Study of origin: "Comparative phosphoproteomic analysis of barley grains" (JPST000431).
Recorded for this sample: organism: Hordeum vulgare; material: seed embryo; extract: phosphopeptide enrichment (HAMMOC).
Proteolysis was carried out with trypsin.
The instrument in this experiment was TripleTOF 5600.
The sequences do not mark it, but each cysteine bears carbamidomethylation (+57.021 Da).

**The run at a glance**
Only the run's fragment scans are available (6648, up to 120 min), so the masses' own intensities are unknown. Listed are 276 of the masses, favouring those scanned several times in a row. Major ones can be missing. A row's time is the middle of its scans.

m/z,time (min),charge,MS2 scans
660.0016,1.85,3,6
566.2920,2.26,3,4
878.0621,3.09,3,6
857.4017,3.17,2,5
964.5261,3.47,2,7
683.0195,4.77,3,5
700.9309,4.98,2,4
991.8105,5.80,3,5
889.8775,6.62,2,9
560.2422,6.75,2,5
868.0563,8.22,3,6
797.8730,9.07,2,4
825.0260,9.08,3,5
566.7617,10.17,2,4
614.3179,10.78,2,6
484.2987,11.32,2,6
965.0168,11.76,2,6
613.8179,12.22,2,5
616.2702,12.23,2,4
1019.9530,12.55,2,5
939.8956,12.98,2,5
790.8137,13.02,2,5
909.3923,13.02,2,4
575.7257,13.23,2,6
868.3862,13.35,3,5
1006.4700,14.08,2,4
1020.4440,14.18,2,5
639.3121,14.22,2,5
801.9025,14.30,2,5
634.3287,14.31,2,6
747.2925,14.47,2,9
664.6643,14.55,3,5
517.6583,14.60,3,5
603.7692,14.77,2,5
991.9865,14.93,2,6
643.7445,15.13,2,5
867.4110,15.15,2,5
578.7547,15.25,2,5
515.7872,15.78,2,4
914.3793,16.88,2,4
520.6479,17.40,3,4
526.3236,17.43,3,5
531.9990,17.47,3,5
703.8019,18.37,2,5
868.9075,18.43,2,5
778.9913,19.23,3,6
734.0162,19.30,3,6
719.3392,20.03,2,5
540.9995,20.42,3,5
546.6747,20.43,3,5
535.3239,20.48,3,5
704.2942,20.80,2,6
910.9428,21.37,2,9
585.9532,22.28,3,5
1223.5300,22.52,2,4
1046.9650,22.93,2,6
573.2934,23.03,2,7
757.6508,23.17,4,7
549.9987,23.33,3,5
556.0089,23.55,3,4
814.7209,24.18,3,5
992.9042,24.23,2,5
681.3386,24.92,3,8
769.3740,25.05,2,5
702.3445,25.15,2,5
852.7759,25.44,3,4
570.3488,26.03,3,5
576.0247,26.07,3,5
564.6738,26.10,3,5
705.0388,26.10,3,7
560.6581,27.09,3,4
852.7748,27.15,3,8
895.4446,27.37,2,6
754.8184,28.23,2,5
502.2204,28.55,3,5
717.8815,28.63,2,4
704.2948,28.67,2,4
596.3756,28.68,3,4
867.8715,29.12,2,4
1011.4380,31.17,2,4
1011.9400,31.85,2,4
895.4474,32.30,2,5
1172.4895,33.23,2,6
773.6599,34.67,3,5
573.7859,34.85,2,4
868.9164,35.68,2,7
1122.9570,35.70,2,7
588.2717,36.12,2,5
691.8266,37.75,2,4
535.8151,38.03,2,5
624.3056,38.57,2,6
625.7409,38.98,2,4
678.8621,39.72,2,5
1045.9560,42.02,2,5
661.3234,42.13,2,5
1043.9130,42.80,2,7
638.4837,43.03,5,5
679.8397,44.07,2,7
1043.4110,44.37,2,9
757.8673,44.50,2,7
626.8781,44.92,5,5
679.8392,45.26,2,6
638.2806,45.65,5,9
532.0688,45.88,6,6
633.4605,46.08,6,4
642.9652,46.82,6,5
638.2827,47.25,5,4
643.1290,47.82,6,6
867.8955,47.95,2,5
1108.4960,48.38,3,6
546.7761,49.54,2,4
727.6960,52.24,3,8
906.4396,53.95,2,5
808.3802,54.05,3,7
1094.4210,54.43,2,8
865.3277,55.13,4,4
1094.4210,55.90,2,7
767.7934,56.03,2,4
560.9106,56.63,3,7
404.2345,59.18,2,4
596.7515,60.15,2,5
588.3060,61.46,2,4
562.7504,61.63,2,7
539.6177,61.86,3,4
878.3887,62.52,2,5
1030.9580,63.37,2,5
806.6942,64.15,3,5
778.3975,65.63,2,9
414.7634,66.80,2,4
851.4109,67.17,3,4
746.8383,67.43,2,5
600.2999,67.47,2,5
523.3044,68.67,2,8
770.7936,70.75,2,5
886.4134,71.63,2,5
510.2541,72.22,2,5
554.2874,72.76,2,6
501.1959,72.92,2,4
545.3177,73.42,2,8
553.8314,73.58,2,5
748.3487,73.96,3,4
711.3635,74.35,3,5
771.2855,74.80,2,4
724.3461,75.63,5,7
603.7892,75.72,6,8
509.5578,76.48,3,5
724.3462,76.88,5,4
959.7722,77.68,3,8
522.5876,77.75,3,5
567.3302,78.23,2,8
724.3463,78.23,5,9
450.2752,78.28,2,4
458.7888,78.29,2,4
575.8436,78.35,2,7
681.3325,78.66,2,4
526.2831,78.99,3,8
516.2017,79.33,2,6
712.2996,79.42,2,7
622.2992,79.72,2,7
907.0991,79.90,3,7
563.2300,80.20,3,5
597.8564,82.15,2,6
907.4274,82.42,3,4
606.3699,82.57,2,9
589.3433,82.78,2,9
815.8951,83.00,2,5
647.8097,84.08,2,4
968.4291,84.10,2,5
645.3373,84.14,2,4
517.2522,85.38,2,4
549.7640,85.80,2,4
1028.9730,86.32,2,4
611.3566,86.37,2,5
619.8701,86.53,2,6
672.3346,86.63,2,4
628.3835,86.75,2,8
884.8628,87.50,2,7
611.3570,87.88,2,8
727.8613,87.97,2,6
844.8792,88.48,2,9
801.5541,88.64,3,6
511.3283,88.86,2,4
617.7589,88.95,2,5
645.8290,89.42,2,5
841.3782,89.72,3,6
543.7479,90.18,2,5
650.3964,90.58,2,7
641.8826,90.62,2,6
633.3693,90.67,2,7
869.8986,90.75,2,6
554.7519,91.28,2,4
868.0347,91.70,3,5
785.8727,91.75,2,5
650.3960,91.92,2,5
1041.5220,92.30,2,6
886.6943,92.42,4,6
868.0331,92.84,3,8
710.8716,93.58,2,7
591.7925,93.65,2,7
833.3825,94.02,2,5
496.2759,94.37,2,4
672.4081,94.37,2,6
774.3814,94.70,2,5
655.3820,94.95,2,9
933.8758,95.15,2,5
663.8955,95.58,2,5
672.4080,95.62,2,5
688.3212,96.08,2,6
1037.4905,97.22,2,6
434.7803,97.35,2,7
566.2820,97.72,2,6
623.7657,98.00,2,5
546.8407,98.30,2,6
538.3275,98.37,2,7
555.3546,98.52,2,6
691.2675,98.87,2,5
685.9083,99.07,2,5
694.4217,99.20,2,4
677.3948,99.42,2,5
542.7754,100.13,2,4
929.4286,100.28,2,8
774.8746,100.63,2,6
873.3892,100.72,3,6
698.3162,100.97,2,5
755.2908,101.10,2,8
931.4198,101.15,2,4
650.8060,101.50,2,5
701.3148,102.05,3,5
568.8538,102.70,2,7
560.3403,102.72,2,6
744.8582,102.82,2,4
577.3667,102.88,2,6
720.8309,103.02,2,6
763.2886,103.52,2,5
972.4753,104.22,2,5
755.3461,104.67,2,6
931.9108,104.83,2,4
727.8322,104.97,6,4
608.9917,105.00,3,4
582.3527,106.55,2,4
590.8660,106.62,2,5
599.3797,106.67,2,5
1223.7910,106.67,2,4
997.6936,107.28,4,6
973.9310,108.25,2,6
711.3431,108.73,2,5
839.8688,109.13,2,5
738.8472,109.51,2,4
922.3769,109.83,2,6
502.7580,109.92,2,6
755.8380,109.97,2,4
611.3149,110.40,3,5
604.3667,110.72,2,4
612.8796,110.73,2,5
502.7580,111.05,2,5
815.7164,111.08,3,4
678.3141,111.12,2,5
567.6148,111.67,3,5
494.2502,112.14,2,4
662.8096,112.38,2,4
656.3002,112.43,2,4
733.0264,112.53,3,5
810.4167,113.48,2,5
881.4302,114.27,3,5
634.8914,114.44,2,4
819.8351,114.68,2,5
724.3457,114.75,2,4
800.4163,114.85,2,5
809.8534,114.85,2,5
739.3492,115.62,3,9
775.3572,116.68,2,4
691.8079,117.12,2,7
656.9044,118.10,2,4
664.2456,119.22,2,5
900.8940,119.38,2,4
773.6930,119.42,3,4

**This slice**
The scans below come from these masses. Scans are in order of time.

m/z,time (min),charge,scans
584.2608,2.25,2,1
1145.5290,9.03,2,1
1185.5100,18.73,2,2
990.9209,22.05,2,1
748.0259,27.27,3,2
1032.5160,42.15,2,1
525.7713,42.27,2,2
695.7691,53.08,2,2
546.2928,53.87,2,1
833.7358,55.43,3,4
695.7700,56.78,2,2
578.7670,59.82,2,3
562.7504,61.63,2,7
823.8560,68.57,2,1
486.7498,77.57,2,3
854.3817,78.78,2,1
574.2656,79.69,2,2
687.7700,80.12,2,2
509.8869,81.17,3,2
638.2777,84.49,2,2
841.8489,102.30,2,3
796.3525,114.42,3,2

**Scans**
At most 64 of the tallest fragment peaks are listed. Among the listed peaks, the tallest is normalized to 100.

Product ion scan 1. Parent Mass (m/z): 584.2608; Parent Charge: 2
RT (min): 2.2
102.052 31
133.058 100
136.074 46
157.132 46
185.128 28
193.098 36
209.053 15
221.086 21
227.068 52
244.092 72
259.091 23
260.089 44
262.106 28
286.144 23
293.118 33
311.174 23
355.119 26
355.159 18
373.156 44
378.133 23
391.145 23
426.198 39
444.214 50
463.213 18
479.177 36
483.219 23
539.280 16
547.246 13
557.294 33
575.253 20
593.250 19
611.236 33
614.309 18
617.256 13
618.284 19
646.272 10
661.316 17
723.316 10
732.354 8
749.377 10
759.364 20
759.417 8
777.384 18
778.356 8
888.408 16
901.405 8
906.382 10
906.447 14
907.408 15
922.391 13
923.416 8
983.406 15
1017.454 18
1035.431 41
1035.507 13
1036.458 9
Candidate: none found

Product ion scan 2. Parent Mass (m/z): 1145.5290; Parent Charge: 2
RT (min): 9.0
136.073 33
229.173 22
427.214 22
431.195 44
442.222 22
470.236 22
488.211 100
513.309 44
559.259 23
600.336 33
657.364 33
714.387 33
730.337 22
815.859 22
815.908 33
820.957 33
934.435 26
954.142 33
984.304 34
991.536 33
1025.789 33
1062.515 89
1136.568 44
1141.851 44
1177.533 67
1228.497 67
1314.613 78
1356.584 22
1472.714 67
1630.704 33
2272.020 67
Candidate: (pyro)-QVGYGATGTGTHDAGGYGGSGIAPR
P(correct): 0.90
Identified fragments: y5 at 513.309 | y6 at 600.336 | y7 at 657.364 | y8 at 714.387 | y12 at 1062.515 | y14 at 1314.613 | y16 at 1472.714 | b4 at 431.195 | b5 at 488.211 | b6 at 559.259 | b15 at 1356.584 | Y immonium at 136.073

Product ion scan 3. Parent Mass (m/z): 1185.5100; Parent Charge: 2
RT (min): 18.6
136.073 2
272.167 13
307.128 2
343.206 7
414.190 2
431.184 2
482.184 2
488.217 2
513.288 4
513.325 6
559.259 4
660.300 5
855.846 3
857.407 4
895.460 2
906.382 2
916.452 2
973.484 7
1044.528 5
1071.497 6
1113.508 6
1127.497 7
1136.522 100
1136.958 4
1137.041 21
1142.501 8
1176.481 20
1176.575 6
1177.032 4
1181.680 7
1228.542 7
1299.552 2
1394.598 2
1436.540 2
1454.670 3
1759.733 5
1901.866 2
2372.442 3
Against scan 2, the neutral mass is about 79.96 Da heavier. Recurring here: scan 2's b5 and b6. Shifted by that mass: that scan's y12 to 1142.501, y14 to 1394.598.
Candidate: (pyro)-QVGYGATGTGTHDAGGYGGS(ph)GIAPR
P(correct): 0.99
Identified fragments: y2 at 272.167 | y3 at 343.206 | y5 at 513.325 | y12 at 1142.501 | y14 at 1394.598 | y19^2 at 906.382 | b5 at 488.217 | b6 at 559.259 | b7 at 660.300 | b12 at 1113.508 | b13 at 1228.542 | b14 at 1299.552 | y10-H3PO4 at 916.452 | y11-H3PO4 at 973.484 | y12-H3PO4 at 1044.528 | y16-H3PO4 at 1454.670 | y19-H3PO4^2 at 857.407 | b20-H3PO4 at 1759.733 | precursor-H3PO4^2 at 1136.522 | Y immonium at 136.073

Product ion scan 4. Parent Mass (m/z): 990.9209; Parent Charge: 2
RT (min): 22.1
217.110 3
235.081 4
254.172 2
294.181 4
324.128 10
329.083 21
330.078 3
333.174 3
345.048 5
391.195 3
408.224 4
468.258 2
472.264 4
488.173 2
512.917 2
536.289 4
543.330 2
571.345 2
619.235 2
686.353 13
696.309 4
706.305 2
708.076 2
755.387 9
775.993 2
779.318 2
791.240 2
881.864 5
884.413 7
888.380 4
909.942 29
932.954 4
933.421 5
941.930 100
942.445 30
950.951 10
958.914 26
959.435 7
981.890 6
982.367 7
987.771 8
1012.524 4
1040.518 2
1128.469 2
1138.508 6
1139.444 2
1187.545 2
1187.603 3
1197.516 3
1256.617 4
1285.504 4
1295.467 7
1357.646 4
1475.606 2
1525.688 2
Candidate: AFPRVDS(ph)EGVM(ox)CGANFK
P(correct): 0.99
Identified fragments: y2 at 294.181 | y3 at 408.224 | y5 at 536.289 | y6 at 696.309 | y10 at 1128.469 | y11 at 1295.467 | y15^2 at 881.864 | b4 at 472.264 | b5 at 571.345 | b6 at 686.353 | b10 at 1138.508 | b11 at 1285.504 | y3-NH3 at 391.195 | y11-H3PO4 at 1197.516 | y13-H3PO4^2 at 706.305 | b7-H3PO4 at 755.387 | b8-H3PO4 at 884.413 | b10-H3PO4 at 1040.518 | b11-H3PO4 at 1187.545 | b14-H3PO4 at 1475.606 | precursor-H3PO4^2 at 941.930 | precursor-CH4SO^2 at 958.914

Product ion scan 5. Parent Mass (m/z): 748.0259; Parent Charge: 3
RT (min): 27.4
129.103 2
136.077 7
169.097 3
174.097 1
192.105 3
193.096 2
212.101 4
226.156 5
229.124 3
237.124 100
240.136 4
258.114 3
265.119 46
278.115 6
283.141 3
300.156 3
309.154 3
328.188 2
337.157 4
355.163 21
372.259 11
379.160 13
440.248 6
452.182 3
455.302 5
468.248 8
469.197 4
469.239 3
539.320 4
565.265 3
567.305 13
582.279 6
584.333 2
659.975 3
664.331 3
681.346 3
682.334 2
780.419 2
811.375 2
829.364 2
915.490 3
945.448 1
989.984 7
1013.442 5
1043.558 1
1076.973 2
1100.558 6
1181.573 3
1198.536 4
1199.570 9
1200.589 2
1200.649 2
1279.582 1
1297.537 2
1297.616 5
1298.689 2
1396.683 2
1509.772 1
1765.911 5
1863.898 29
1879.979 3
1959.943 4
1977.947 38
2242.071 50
Candidate: TYNPAADLVVGQTTEET(ph)PKK
P(correct): 0.98
Identified fragments: y3 at 372.259 | y6 at 811.375 | y8 at 1013.442 | y10 at 1198.536 | y11 at 1297.616 | y12 at 1396.683 | y13 at 1509.772 | y17 at 1863.898 | y18 at 1977.947 | b2 at 265.119 | b3 at 379.160 | y1-H2O at 129.103 | y4-H3PO4 at 455.302 | y5-H3PO4 at 584.333 | y8-H3PO4 at 915.490 | y10-H3PO4 at 1100.558 | y11-H2O at 1279.582 | y12-H3PO4 at 1298.689 | y17-H3PO4 at 1765.911 | y18-H3PO4 at 1879.979 | y18-H2O at 1959.943 | b8-NH3 at 829.364 | a2 at 237.124 | precursor at 2242.071 | int(PA) at 169.097 | int(NP) at 212.101 | int(PK) at 226.156 | int(PAA) at 240.136 | int(YN) at 278.115 | int(NPA) at 283.141 | int(ADL) at 300.156 | int(DLV) at 328.188 | int(PAAD) at 355.163 | int(PAADL) at 468.248 | Y immonium at 136.077

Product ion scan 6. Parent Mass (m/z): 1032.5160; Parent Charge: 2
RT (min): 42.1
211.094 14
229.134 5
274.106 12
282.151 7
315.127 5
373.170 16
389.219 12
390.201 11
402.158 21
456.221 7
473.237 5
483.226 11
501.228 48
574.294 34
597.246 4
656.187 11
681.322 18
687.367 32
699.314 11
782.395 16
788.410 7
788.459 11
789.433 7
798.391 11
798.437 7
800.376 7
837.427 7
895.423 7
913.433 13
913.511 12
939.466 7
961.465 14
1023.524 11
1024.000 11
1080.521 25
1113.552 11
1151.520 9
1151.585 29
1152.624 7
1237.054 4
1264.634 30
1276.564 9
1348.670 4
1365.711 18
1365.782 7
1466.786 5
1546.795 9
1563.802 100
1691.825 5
Candidate: VSGQ(deam)QPTTLAEYTLGQGANK
P(correct): 0.90
Identified fragments: y4 at 389.219 | y6 at 574.294 | y7 at 687.367 | y10 at 1080.521 | y11 at 1151.585 | y12 at 1264.634 | y13 at 1365.711 | y15 at 1563.802 | y15^2 at 782.395 | y18^2 at 939.466 | b4 at 373.170 | b5 at 501.228 | b8 at 800.376 | b11 at 1113.552 | y13-NH3 at 1348.670 | y15-NH3 at 1546.795 | y16-H2O^2 at 837.427 | b5-H2O at 483.226 | b7-H2O at 681.322 | a5 at 473.237 | precursor-H2O^2 at 1023.524 | precursor-NH3^2 at 1024.000 | int(GQ(deam)Q) at 315.127

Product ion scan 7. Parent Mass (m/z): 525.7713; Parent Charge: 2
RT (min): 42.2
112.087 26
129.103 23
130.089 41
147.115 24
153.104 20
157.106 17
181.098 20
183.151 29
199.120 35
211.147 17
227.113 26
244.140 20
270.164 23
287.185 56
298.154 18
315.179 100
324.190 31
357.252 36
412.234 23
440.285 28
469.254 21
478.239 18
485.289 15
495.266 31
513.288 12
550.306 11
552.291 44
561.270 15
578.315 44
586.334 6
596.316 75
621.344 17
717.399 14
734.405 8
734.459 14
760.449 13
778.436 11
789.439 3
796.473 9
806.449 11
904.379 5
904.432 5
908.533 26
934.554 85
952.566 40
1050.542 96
Candidate: RSAPTT(ph)PIK
P(correct): 0.95
Identified fragments: y1 at 147.115 | y3 at 357.252 | b2 at 244.140 | b3 at 315.179 | b4 at 412.234 | b5 at 513.288 | b8 at 904.432 | y1-H2O at 129.103 | y1-NH3 at 130.089 | y4-H3PO4 at 440.285 | y8-H3PO4 at 796.473 | b2-NH3 at 227.113 | b3-NH3 at 298.154 | b5-H2O at 495.266 | b6-H3PO4 at 596.316 | b8-H3PO4 at 806.449 | a3 at 287.185 | a5 at 485.289 | precursor at 1050.542 | int(PI-CO) at 183.151 | int(PI) at 211.147 | R-NH3 immonium at 112.087

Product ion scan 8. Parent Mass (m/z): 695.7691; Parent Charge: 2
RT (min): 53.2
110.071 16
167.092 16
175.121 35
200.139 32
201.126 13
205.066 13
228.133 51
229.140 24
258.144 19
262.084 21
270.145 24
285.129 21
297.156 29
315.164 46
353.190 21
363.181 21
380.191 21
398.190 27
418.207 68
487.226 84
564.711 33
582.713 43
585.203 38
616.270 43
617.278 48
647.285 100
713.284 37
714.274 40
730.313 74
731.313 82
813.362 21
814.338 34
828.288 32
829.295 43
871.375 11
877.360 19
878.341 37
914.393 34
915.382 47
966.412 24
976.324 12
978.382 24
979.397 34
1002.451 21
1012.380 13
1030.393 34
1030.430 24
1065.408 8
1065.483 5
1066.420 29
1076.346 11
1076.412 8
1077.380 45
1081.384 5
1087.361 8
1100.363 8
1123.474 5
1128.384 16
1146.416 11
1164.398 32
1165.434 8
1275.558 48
Candidate: GGLSTM(ox)NES(ph)GGER
P(correct): 0.99
Identified fragments: y1 at 175.121 | y4 at 418.207 | y5 at 585.203 | y7 at 828.288 | b3 at 228.133 | b4 at 315.164 | b11 at 1087.361 | y5-H3PO4 at 487.226 | y6-H3PO4 at 616.270 | y7-H3PO4 at 730.313 | y8-H3PO4 at 877.360 | y9-H3PO4 at 978.382 | y10-H3PO4 at 1065.408 | b4-H2O at 297.156 | a3 at 200.139 | int(GLS) at 258.144

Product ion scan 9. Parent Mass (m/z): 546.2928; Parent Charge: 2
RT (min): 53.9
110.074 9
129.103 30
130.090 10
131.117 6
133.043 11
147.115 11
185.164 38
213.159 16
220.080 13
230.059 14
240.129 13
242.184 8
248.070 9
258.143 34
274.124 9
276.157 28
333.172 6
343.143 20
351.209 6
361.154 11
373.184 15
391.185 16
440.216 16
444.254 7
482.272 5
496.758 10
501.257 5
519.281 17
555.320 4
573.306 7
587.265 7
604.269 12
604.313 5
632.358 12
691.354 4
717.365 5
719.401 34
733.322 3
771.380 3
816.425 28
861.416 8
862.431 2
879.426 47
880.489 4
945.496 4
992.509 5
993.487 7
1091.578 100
Candidate: VLCSIKDEK
P(correct): 0.99
Identified fragments: y1 at 147.115 | y2 at 276.157 | y3 at 391.185 | y4 at 519.281 | y5 at 632.358 | y6 at 719.401 | y7 at 879.426 | y7^2 at 440.216 | y8 at 992.509 | y8^2 at 496.758 | b2 at 213.159 | b3 at 373.184 | b5 at 573.306 | b6^2 at 351.209 | b7 at 816.425 | y1-H2O at 129.103 | y2-H2O at 258.143 | y4-H2O at 501.257 | y7-H2O at 861.416 | a2 at 185.164 | precursor at 1091.578 | int(CS-H2O) at 230.059 | int(CS) at 248.070 | int(LC) at 274.124 | int(LCS-H2O) at 343.143 | int(LCS) at 361.154 | C(cam) immonium at 133.043

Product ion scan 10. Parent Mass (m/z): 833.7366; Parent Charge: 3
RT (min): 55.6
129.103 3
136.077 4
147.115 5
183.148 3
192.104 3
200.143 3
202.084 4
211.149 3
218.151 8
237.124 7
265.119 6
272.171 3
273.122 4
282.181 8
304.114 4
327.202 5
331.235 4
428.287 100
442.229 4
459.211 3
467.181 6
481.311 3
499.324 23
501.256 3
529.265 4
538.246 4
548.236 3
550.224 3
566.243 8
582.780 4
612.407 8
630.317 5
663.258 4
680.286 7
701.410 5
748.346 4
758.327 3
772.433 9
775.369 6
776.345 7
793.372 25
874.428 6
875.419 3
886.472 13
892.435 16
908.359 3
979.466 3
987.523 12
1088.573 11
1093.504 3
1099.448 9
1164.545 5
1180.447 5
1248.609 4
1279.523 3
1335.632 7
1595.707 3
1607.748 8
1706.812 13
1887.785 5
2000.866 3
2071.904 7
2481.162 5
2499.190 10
Candidate: YTSDVNIVSNASCTTNCLAPLAK
P(correct): 0.99
Identified fragments: y1 at 147.115 | y2 at 218.151 | y3 at 331.235 | y4 at 428.287 | y5 at 499.324 | y6 at 612.407 | y7 at 772.433 | y8 at 886.472 | y9 at 987.523 | y10 at 1088.573 | y11 at 1248.609 | y12 at 1335.632 | y15 at 1607.748 | y16 at 1706.812 | b2 at 265.119 | b4 at 467.181 | b5 at 566.243 | b6 at 680.286 | b7 at 793.372 | b8 at 892.435 | b9 at 979.466 | b10 at 1093.504 | b11 at 1164.545 | b17 at 1887.785 | b18 at 2000.866 | b19 at 2071.904 | y1-H2O at 129.103 | b5-H2O at 548.236 | b6-NH3 at 663.258 | b7-H2O at 775.369 | b7-NH3 at 776.345 | b8-H2O at 874.428 | b8-NH3 at 875.419 | b15-H2O at 1595.707 | a2 at 237.124 | a5 at 538.246 | precursor at 2499.190 | int(LAP) at 282.181 | int(TSD) at 304.114 | int(VNI) at 327.202 | int(DVNI) at 442.229 | Y immonium at 136.077

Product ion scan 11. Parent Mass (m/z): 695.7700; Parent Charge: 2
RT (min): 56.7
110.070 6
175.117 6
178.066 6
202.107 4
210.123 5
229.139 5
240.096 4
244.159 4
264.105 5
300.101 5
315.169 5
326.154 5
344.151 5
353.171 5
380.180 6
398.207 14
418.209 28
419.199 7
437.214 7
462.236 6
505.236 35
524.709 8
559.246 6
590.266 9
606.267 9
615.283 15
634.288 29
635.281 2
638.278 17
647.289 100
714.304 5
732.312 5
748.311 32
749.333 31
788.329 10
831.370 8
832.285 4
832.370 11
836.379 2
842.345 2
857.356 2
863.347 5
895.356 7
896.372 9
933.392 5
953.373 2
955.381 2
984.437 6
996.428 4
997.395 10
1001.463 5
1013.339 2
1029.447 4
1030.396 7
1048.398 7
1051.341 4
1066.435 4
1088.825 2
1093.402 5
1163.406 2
Same precursor as scan 8, but 4 min later. A modification may sit on another residue here, which would move the fragments between the two sites. The peaks in common include scan 8's b4, y1 and y4.
Candidate: GGLST(ph)M(ox)NESGGER
P(correct): 0.55
Competing matches: GGLS(ph)TM(ox)NESGGER, 0.45
The doubt is over which residue is modified.
Identified fragments for the leading candidate: y1 at 175.117 | y4 at 418.209 | y5 at 505.236 | y6 at 634.288 | y7 at 748.311 | y8 at 895.356 | y10 at 1163.406 | b4 at 315.169 | y3-NH3 at 344.151 | b3-H2O at 210.123 | b5-H3PO4 at 398.207 | b8-H3PO4 at 788.329 | b10-NH3 at 1013.339

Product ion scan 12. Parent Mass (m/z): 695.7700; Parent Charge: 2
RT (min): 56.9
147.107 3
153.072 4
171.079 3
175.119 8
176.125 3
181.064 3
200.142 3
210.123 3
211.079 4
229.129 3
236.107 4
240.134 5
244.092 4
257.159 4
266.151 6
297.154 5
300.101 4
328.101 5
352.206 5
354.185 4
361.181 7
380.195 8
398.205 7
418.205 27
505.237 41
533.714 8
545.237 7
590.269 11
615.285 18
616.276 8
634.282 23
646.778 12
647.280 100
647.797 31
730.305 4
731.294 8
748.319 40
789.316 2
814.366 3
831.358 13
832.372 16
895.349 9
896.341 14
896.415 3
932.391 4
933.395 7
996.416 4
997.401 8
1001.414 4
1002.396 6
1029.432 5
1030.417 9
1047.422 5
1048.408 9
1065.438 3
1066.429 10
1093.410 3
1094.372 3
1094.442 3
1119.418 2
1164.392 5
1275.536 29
Candidate: GGLS(ph)TM(ox)NESGGER
P(correct): 0.98
Identified fragments: y1 at 175.119 | y3 at 361.181 | y4 at 418.205 | y5 at 505.237 | y6 at 634.282 | y7 at 748.319 | y8 at 895.349 | y9 at 996.416 | y6-H2O at 616.276 | y7-H2O at 730.305 | y7-NH3 at 731.294 | y8-CH4SO at 831.358 | y10-H3PO4 at 1065.438 | b3-H2O at 210.123 | b4-H3PO4 at 297.154 | b5-H3PO4 at 398.205 | b6-H3PO4 at 545.237 | b10-H3PO4 at 932.391 | a3 at 200.142 | precursor-H3PO4^2 at 646.778 | int(GGE) at 244.092

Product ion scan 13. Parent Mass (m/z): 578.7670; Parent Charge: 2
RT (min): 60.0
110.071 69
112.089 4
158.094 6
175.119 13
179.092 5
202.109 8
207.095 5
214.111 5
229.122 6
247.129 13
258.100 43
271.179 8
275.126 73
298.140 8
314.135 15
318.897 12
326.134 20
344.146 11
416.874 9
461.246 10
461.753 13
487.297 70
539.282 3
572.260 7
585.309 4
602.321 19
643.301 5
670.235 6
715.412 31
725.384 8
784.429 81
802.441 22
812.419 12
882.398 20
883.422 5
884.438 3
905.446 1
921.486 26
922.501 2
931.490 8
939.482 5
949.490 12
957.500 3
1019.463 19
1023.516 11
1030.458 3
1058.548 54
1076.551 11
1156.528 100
Candidate: HHS(ph)IDAQLR
P(correct): 0.99
Identified fragments: y1 at 175.119 | y4 at 487.297 | y5 at 602.321 | y6 at 715.412 | y7 at 882.398 | y8 at 1019.463 | b2 at 275.126 | b5 at 670.235 | y1-NH3 at 158.094 | y2-NH3 at 271.179 | y5-NH3 at 585.309 | y7-H3PO4 at 784.429 | y8-H3PO4 at 921.486 | y8-H3PO4^2 at 461.246 | b3-H3PO4 at 344.146 | b4-H3PO4^2 at 229.122 | b5-H3PO4 at 572.260 | b6-H3PO4 at 643.301 | b8-H3PO4 at 884.438 | a2 at 247.129 | precursor at 1156.528 | H immonium at 110.071

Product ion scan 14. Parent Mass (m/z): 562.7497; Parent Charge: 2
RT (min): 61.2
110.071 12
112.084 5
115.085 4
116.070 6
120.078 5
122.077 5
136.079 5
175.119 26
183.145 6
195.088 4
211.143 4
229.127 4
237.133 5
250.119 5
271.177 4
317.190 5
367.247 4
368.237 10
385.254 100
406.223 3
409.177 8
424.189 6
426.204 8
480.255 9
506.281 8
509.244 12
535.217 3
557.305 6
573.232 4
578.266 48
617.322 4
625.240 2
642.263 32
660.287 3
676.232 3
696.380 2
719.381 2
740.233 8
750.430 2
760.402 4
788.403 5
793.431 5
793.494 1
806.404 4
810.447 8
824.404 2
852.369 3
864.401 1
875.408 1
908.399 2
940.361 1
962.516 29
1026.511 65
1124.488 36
Candidate: S(ph)M(ox)PRGDPLR
P(correct): 0.98
Identified fragments: y1 at 175.119 | y3 at 385.254 | y5 at 557.305 | y7 at 810.447 | b6 at 740.233 | y2-NH3 at 271.177 | y3-H2O at 367.247 | y6-NH3 at 696.380 | y7-NH3 at 793.431 | b6-H3PO4 at 642.263 | precursor at 1124.488

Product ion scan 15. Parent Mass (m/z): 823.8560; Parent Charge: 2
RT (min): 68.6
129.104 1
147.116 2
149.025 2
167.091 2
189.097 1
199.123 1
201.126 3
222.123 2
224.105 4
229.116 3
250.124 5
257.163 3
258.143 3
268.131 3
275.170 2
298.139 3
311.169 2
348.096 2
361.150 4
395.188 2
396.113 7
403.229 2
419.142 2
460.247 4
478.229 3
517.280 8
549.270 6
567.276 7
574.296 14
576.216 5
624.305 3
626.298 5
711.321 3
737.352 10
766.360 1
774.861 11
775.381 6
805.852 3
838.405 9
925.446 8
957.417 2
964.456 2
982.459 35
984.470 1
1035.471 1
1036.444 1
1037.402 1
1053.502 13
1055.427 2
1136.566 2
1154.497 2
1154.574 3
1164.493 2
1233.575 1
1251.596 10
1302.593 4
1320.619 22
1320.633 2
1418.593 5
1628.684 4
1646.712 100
Candidate: VES(ph)PTAGSTYGGGQQK
P(correct): 0.99
Identified fragments: y2 at 275.170 | y3 at 403.229 | y4 at 460.247 | y5 at 517.280 | y6 at 574.296 | y7 at 737.352 | y8 at 838.405 | y9 at 925.446 | y10 at 982.459 | y11 at 1053.502 | y13 at 1251.596 | y13^2 at 626.298 | y14 at 1418.593 | b2 at 229.116 | b3 at 396.113 | y2-NH3 at 258.143 | y10-H2O at 964.456 | y11-H2O at 1035.471 | y13-H2O at 1233.575 | y14-H3PO4 at 1320.619 | b3-H3PO4 at 298.139 | b4-H3PO4 at 395.188 | b5-H2O at 576.216 | b6-H3PO4 at 567.276 | b7-H3PO4 at 624.305 | b8-H3PO4 at 711.321 | b10-H2O at 1055.427 | a2 at 201.126 | precursor-H3PO4^2 at 774.861 | precursor at 1646.712

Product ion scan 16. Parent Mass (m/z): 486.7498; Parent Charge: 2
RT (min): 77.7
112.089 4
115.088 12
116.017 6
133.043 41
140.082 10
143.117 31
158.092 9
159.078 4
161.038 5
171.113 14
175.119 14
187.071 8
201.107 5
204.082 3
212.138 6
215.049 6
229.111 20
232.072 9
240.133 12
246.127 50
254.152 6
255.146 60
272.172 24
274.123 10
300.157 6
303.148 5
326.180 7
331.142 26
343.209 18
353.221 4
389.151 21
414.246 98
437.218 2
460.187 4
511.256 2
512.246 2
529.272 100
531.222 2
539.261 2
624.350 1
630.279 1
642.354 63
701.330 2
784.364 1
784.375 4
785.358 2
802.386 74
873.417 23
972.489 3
Candidate: VACLDAAPR
P(correct): 0.99
Identified fragments: y1 at 175.119 | y2 at 272.172 | y3 at 343.209 | y4 at 414.246 | y5 at 529.272 | y6 at 642.354 | y7 at 802.386 | y8 at 873.417 | y8^2 at 437.218 | b2 at 171.113 | b3 at 331.142 | b7 at 701.330 | y1-NH3 at 158.092 | y2-NH3 at 255.146 | y3-NH3 at 326.180 | y5-H2O at 511.256 | y5-NH3 at 512.246 | y6-H2O at 624.350 | y7-H2O at 784.375 | y7-NH3 at 785.358 | a2 at 143.117 | a3 at 303.148 | precursor at 972.489 | int(DA) at 187.071 | int(AAP) at 240.133 | int(CL-CO) at 246.127 | int(CL) at 274.123 | int(LDA) at 300.157 | int(CLD) at 389.151 | int(ACLD) at 460.187 | C(cam) immonium at 133.043

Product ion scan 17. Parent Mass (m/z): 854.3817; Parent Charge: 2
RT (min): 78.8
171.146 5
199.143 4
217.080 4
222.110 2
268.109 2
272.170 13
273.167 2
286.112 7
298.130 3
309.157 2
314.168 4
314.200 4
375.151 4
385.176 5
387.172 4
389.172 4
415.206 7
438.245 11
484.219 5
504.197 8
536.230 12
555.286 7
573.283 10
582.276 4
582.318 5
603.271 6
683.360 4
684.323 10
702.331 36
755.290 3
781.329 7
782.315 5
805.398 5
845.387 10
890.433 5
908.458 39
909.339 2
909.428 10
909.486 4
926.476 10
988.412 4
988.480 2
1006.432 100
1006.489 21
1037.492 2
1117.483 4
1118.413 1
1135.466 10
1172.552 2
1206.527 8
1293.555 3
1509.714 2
Candidate: VVDTSAEPGATGSPS(ph)PR
P(correct): 0.98
Identified fragments: y2 at 272.170 | y4 at 536.230 | y7 at 781.329 | y10 at 1006.432 | y11 at 1135.466 | y12 at 1206.527 | y13 at 1293.555 | b2 at 199.143 | b3 at 314.168 | b6 at 573.283 | b7 at 702.331 | b13 at 1172.552 | y4-H3PO4 at 438.245 | y7-H3PO4 at 683.360 | y10-H3PO4 at 908.458 | y10-H2O at 988.412 | y11-H3PO4 at 1037.492 | y11-H2O at 1117.483 | b6-H2O at 555.286 | b7-H2O at 684.323 | b10-H2O at 909.428 | a2 at 171.146 | precursor-H3PO4^2 at 805.398 | precursor-H2O^2 at 845.387 | int(DT) at 217.080 | int(DTSA) at 375.151

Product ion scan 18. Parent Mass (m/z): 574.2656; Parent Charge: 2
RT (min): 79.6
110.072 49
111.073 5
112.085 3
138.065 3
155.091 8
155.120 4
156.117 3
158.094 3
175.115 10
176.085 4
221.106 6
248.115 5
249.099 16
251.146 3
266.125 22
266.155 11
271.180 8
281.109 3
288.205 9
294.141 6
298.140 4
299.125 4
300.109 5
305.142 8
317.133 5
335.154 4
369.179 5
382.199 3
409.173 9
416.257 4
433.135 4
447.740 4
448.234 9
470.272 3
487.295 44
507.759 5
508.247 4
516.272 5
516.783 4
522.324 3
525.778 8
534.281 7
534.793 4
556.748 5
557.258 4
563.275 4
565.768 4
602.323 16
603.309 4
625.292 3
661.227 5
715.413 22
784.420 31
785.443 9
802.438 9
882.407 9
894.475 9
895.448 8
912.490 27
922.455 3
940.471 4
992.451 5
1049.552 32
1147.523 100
Candidate: HQS(ph)IDAQLR
P(correct): 0.99
Identified fragments: y2 at 288.205 | y3 at 416.257 | y4 at 487.295 | y5 at 602.323 | y6 at 715.413 | y7 at 882.407 | b2 at 266.125 | b5 at 661.227 | y1-NH3 at 158.094 | y2-NH3 at 271.180 | y4-NH3 at 470.272 | y7-H3PO4 at 784.420 | y8-H3PO4 at 912.490 | y8-H2O at 992.451 | b2-H2O at 248.115 | b2-NH3 at 249.099 | b4-H3PO4 at 448.234 | precursor at 1147.523 | H immonium at 110.072

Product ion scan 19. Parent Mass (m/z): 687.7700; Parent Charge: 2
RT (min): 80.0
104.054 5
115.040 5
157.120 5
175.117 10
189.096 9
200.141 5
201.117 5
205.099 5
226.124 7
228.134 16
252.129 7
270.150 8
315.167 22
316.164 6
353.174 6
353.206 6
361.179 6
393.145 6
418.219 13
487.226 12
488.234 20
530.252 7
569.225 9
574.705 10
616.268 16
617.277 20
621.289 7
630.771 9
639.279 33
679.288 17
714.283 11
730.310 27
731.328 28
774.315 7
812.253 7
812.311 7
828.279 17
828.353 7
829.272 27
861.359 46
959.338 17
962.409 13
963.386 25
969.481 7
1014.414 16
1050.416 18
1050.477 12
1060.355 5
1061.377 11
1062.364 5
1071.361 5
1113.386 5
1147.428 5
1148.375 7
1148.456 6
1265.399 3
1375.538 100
Against scan 8, the neutral mass is about 16.00 Da lighter. Recurring here: that scan's b3, b4, y1 and y7. Shifted by that mass: scan 8's b11 to 1071.361.
Candidate: GGLSTMNES(ph)GGER
P(correct): 0.99
Identified fragments: y1 at 175.117 | y3 at 361.179 | y7 at 828.279 | y8 at 959.338 | y9 at 1060.355 | y10 at 1147.428 | b3 at 228.134 | b4 at 315.167 | b11 at 1071.361 | y5-H3PO4 at 487.226 | y6-H3PO4 at 616.268 | y7-H3PO4 at 730.310 | y8-H3PO4 at 861.359 | y9-H3PO4 at 962.409 | a3 at 200.141 | M immonium at 104.054

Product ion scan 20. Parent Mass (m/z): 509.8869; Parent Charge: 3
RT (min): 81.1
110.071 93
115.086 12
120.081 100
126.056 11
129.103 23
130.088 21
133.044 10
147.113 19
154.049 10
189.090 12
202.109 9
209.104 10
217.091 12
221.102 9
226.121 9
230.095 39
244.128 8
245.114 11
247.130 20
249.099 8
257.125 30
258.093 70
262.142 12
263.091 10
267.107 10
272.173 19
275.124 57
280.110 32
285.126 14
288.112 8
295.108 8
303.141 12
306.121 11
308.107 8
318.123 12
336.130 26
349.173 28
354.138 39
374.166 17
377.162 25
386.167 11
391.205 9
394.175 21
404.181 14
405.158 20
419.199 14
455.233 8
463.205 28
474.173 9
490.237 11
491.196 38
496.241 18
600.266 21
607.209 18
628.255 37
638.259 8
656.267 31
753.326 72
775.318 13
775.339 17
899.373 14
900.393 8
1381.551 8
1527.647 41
Candidate: SQ(deam)HHHFPCFSDK
P(correct): 0.95
Identified fragments: y1 at 147.113 | y2 at 262.142 | y3 at 349.173 | y4 at 496.241 | y5 at 656.267 | y6 at 753.326 | y6^2 at 377.162 | y7 at 900.393 | b3 at 354.138 | b4 at 491.196 | b5 at 628.255 | b6 at 775.318 | b11 at 1381.551 | y1-H2O at 129.103 | y1-NH3 at 130.088 | y2-H2O at 244.128 | y2-NH3 at 245.114 | y5-H2O at 638.259 | b3-H2O at 336.130 | b4-NH3 at 474.173 | b5-NH3^2 at 306.121 | a2 at 189.090 | a4 at 463.205 | a5 at 600.266 | precursor at 1527.647 | int(HH-CO) at 247.130 | int(Q(deam)H) at 267.107 | int(HH) at 275.124 | int(CF-CO) at 280.110 | int(CF) at 308.107 | int(FPC) at 405.158 | H immonium at 110.071 | F immonium at 120.081 | C(cam) immonium at 133.044

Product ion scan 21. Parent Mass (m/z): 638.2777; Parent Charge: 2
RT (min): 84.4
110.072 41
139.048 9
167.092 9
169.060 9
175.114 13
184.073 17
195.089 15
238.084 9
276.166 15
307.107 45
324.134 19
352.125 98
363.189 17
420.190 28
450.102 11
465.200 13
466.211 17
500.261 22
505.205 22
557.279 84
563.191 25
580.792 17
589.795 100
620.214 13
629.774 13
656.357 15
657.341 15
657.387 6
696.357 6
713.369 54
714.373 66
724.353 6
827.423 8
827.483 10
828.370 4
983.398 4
Candidate: (pyro)-QGS(ph)NLGVGHSTR
P(correct): 0.99
Identified fragments: y2 at 276.166 | y4 at 500.261 | y5 at 557.279 | y6 at 656.357 | y7 at 713.369 | b2 at 169.060 | b4 at 450.102 | b5 at 563.191 | b6 at 620.214 | b3-H3PO4 at 238.084 | b4-H3PO4 at 352.125 | precursor-NH3^2 at 629.774 | int(GH-CO) at 167.092 | int(GH) at 195.089 | H immonium at 110.072

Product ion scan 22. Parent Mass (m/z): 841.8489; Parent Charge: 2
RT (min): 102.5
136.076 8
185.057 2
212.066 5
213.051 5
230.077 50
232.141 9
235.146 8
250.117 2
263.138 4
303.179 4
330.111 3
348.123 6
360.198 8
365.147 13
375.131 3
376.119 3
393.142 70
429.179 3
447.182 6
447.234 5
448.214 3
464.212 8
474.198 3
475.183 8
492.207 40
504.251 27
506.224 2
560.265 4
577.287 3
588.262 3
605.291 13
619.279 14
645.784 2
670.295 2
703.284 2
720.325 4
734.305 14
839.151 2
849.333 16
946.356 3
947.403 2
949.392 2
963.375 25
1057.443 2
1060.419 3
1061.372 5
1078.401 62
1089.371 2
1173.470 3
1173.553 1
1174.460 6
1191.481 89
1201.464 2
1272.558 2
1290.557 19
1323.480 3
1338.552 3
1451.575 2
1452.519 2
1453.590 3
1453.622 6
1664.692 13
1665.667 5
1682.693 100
Candidate: DNYVLDNDDDGSGAGR
P(correct): 0.99
Identified fragments: y2 at 232.141 | y3 at 303.179 | y4 at 360.198 | y5 at 447.234 | y6 at 504.251 | y7 at 619.279 | y8 at 734.305 | y9 at 849.333 | y10 at 963.375 | y11 at 1078.401 | y12 at 1191.481 | y13 at 1290.557 | y13^2 at 645.784 | y14 at 1453.622 | b2 at 230.077 | b3 at 393.142 | b4 at 492.207 | b5 at 605.291 | b6 at 720.325 | b8 at 949.392 | b12 at 1323.480 | b14 at 1451.575 | y10-NH3 at 946.356 | y11-NH3 at 1061.372 | y12-H2O at 1173.470 | y12-NH3 at 1174.460 | y13-H2O at 1272.558 | b2-H2O at 212.066 | b2-NH3 at 213.051 | b3-H2O at 375.131 | b3-NH3 at 376.119 | b4-H2O at 474.198 | b4-NH3 at 475.183 | b5-NH3 at 588.262 | b6-NH3 at 703.284 | a3 at 365.147 | a4 at 464.212 | precursor at 1682.693 | int(YV-CO) at 235.146 | int(YV) at 263.138 | Y immonium at 136.076

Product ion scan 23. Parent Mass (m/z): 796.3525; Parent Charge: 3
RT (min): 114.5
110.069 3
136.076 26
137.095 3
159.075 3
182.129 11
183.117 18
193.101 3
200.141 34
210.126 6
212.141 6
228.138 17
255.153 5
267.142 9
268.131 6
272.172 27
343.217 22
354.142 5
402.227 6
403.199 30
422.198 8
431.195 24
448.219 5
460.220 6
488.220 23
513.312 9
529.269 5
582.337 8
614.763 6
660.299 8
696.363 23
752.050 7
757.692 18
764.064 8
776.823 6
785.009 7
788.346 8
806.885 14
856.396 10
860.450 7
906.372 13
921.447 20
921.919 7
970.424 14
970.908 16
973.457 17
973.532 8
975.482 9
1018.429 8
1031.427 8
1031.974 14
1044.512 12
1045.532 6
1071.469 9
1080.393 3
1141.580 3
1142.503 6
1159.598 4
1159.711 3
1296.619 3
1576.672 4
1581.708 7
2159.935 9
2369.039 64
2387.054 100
Relative to scan 3, the neutral mass is about 17.03 Da heavier. Shared peaks include that scan's y2, y5, y12 and y19^2.
Candidate: QVGYGATGTGTHDAGGYGGS(ph)GIAPR
P(correct): 0.90
Identified fragments: y2 at 272.172 | y5 at 513.312 | y11 at 1071.469 | y12 at 1142.503 | y16^2 at 776.823 | y19^2 at 906.372 | y21^2 at 970.424 | y23 at 2159.935 | b2 at 228.138 | b4 at 448.219 | y6-H3PO4 at 582.337 | y12-H3PO4 at 1044.512 | y14-H3PO4 at 1296.619 | y18-H3PO4^2 at 806.885 | y21-H3PO4^2 at 921.447 | b2-H2O at 210.126 | b3-H2O at 267.142 | b3-NH3 at 268.131 | b4-NH3 at 431.195 | b5-NH3 at 488.220 | b7-NH3 at 660.299 | b13-NH3^2 at 614.763 | b17-NH3 at 1576.672 | b17-H2O^2 at 788.346 | a2 at 200.141 | precursor at 2387.054 | int(TG) at 159.075 | int(THD) at 354.142 | H immonium at 110.069 | Y immonium at 136.076

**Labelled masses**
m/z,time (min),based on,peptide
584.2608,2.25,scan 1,unknown
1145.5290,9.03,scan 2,(pyro)-QVGYGATGTGTHDAGGYGGSGIAPR
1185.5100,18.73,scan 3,(pyro)-QVGYGATGTGTHDAGGYGGS(ph)GIAPR
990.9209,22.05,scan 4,AFPRVDS(ph)EGVM(ox)CGANFK
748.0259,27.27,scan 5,TYNPAADLVVGQTTEET(ph)PKK
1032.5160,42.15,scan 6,VSGQ(deam)QPTTLAEYTLGQGANK
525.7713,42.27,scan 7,RSAPTT(ph)PIK
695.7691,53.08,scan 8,GGLSTM(ox)NES(ph)GGER
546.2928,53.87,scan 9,VLCSIKDEK
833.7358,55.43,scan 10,YTSDVNIVSNASCTTNCLAPLAK
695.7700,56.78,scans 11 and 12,GGLS(ph)TM(ox)NESGGER
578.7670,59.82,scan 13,HHS(ph)IDAQLR
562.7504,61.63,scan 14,S(ph)M(ox)PRGDPLR
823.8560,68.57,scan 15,VES(ph)PTAGSTYGGGQQK
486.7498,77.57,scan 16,VACLDAAPR
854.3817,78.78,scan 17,VVDTSAEPGATGSPS(ph)PR
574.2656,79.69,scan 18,HQS(ph)IDAQLR
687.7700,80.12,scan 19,GGLSTMNES(ph)GGER
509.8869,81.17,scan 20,SQ(deam)HHHFPCFSDK
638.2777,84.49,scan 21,(pyro)-QGS(ph)NLGVGHSTR
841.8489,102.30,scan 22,DNYVLDNDDDGSGAGR
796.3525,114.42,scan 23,QVGYGATGTGTHDAGGYGGS(ph)GIAPR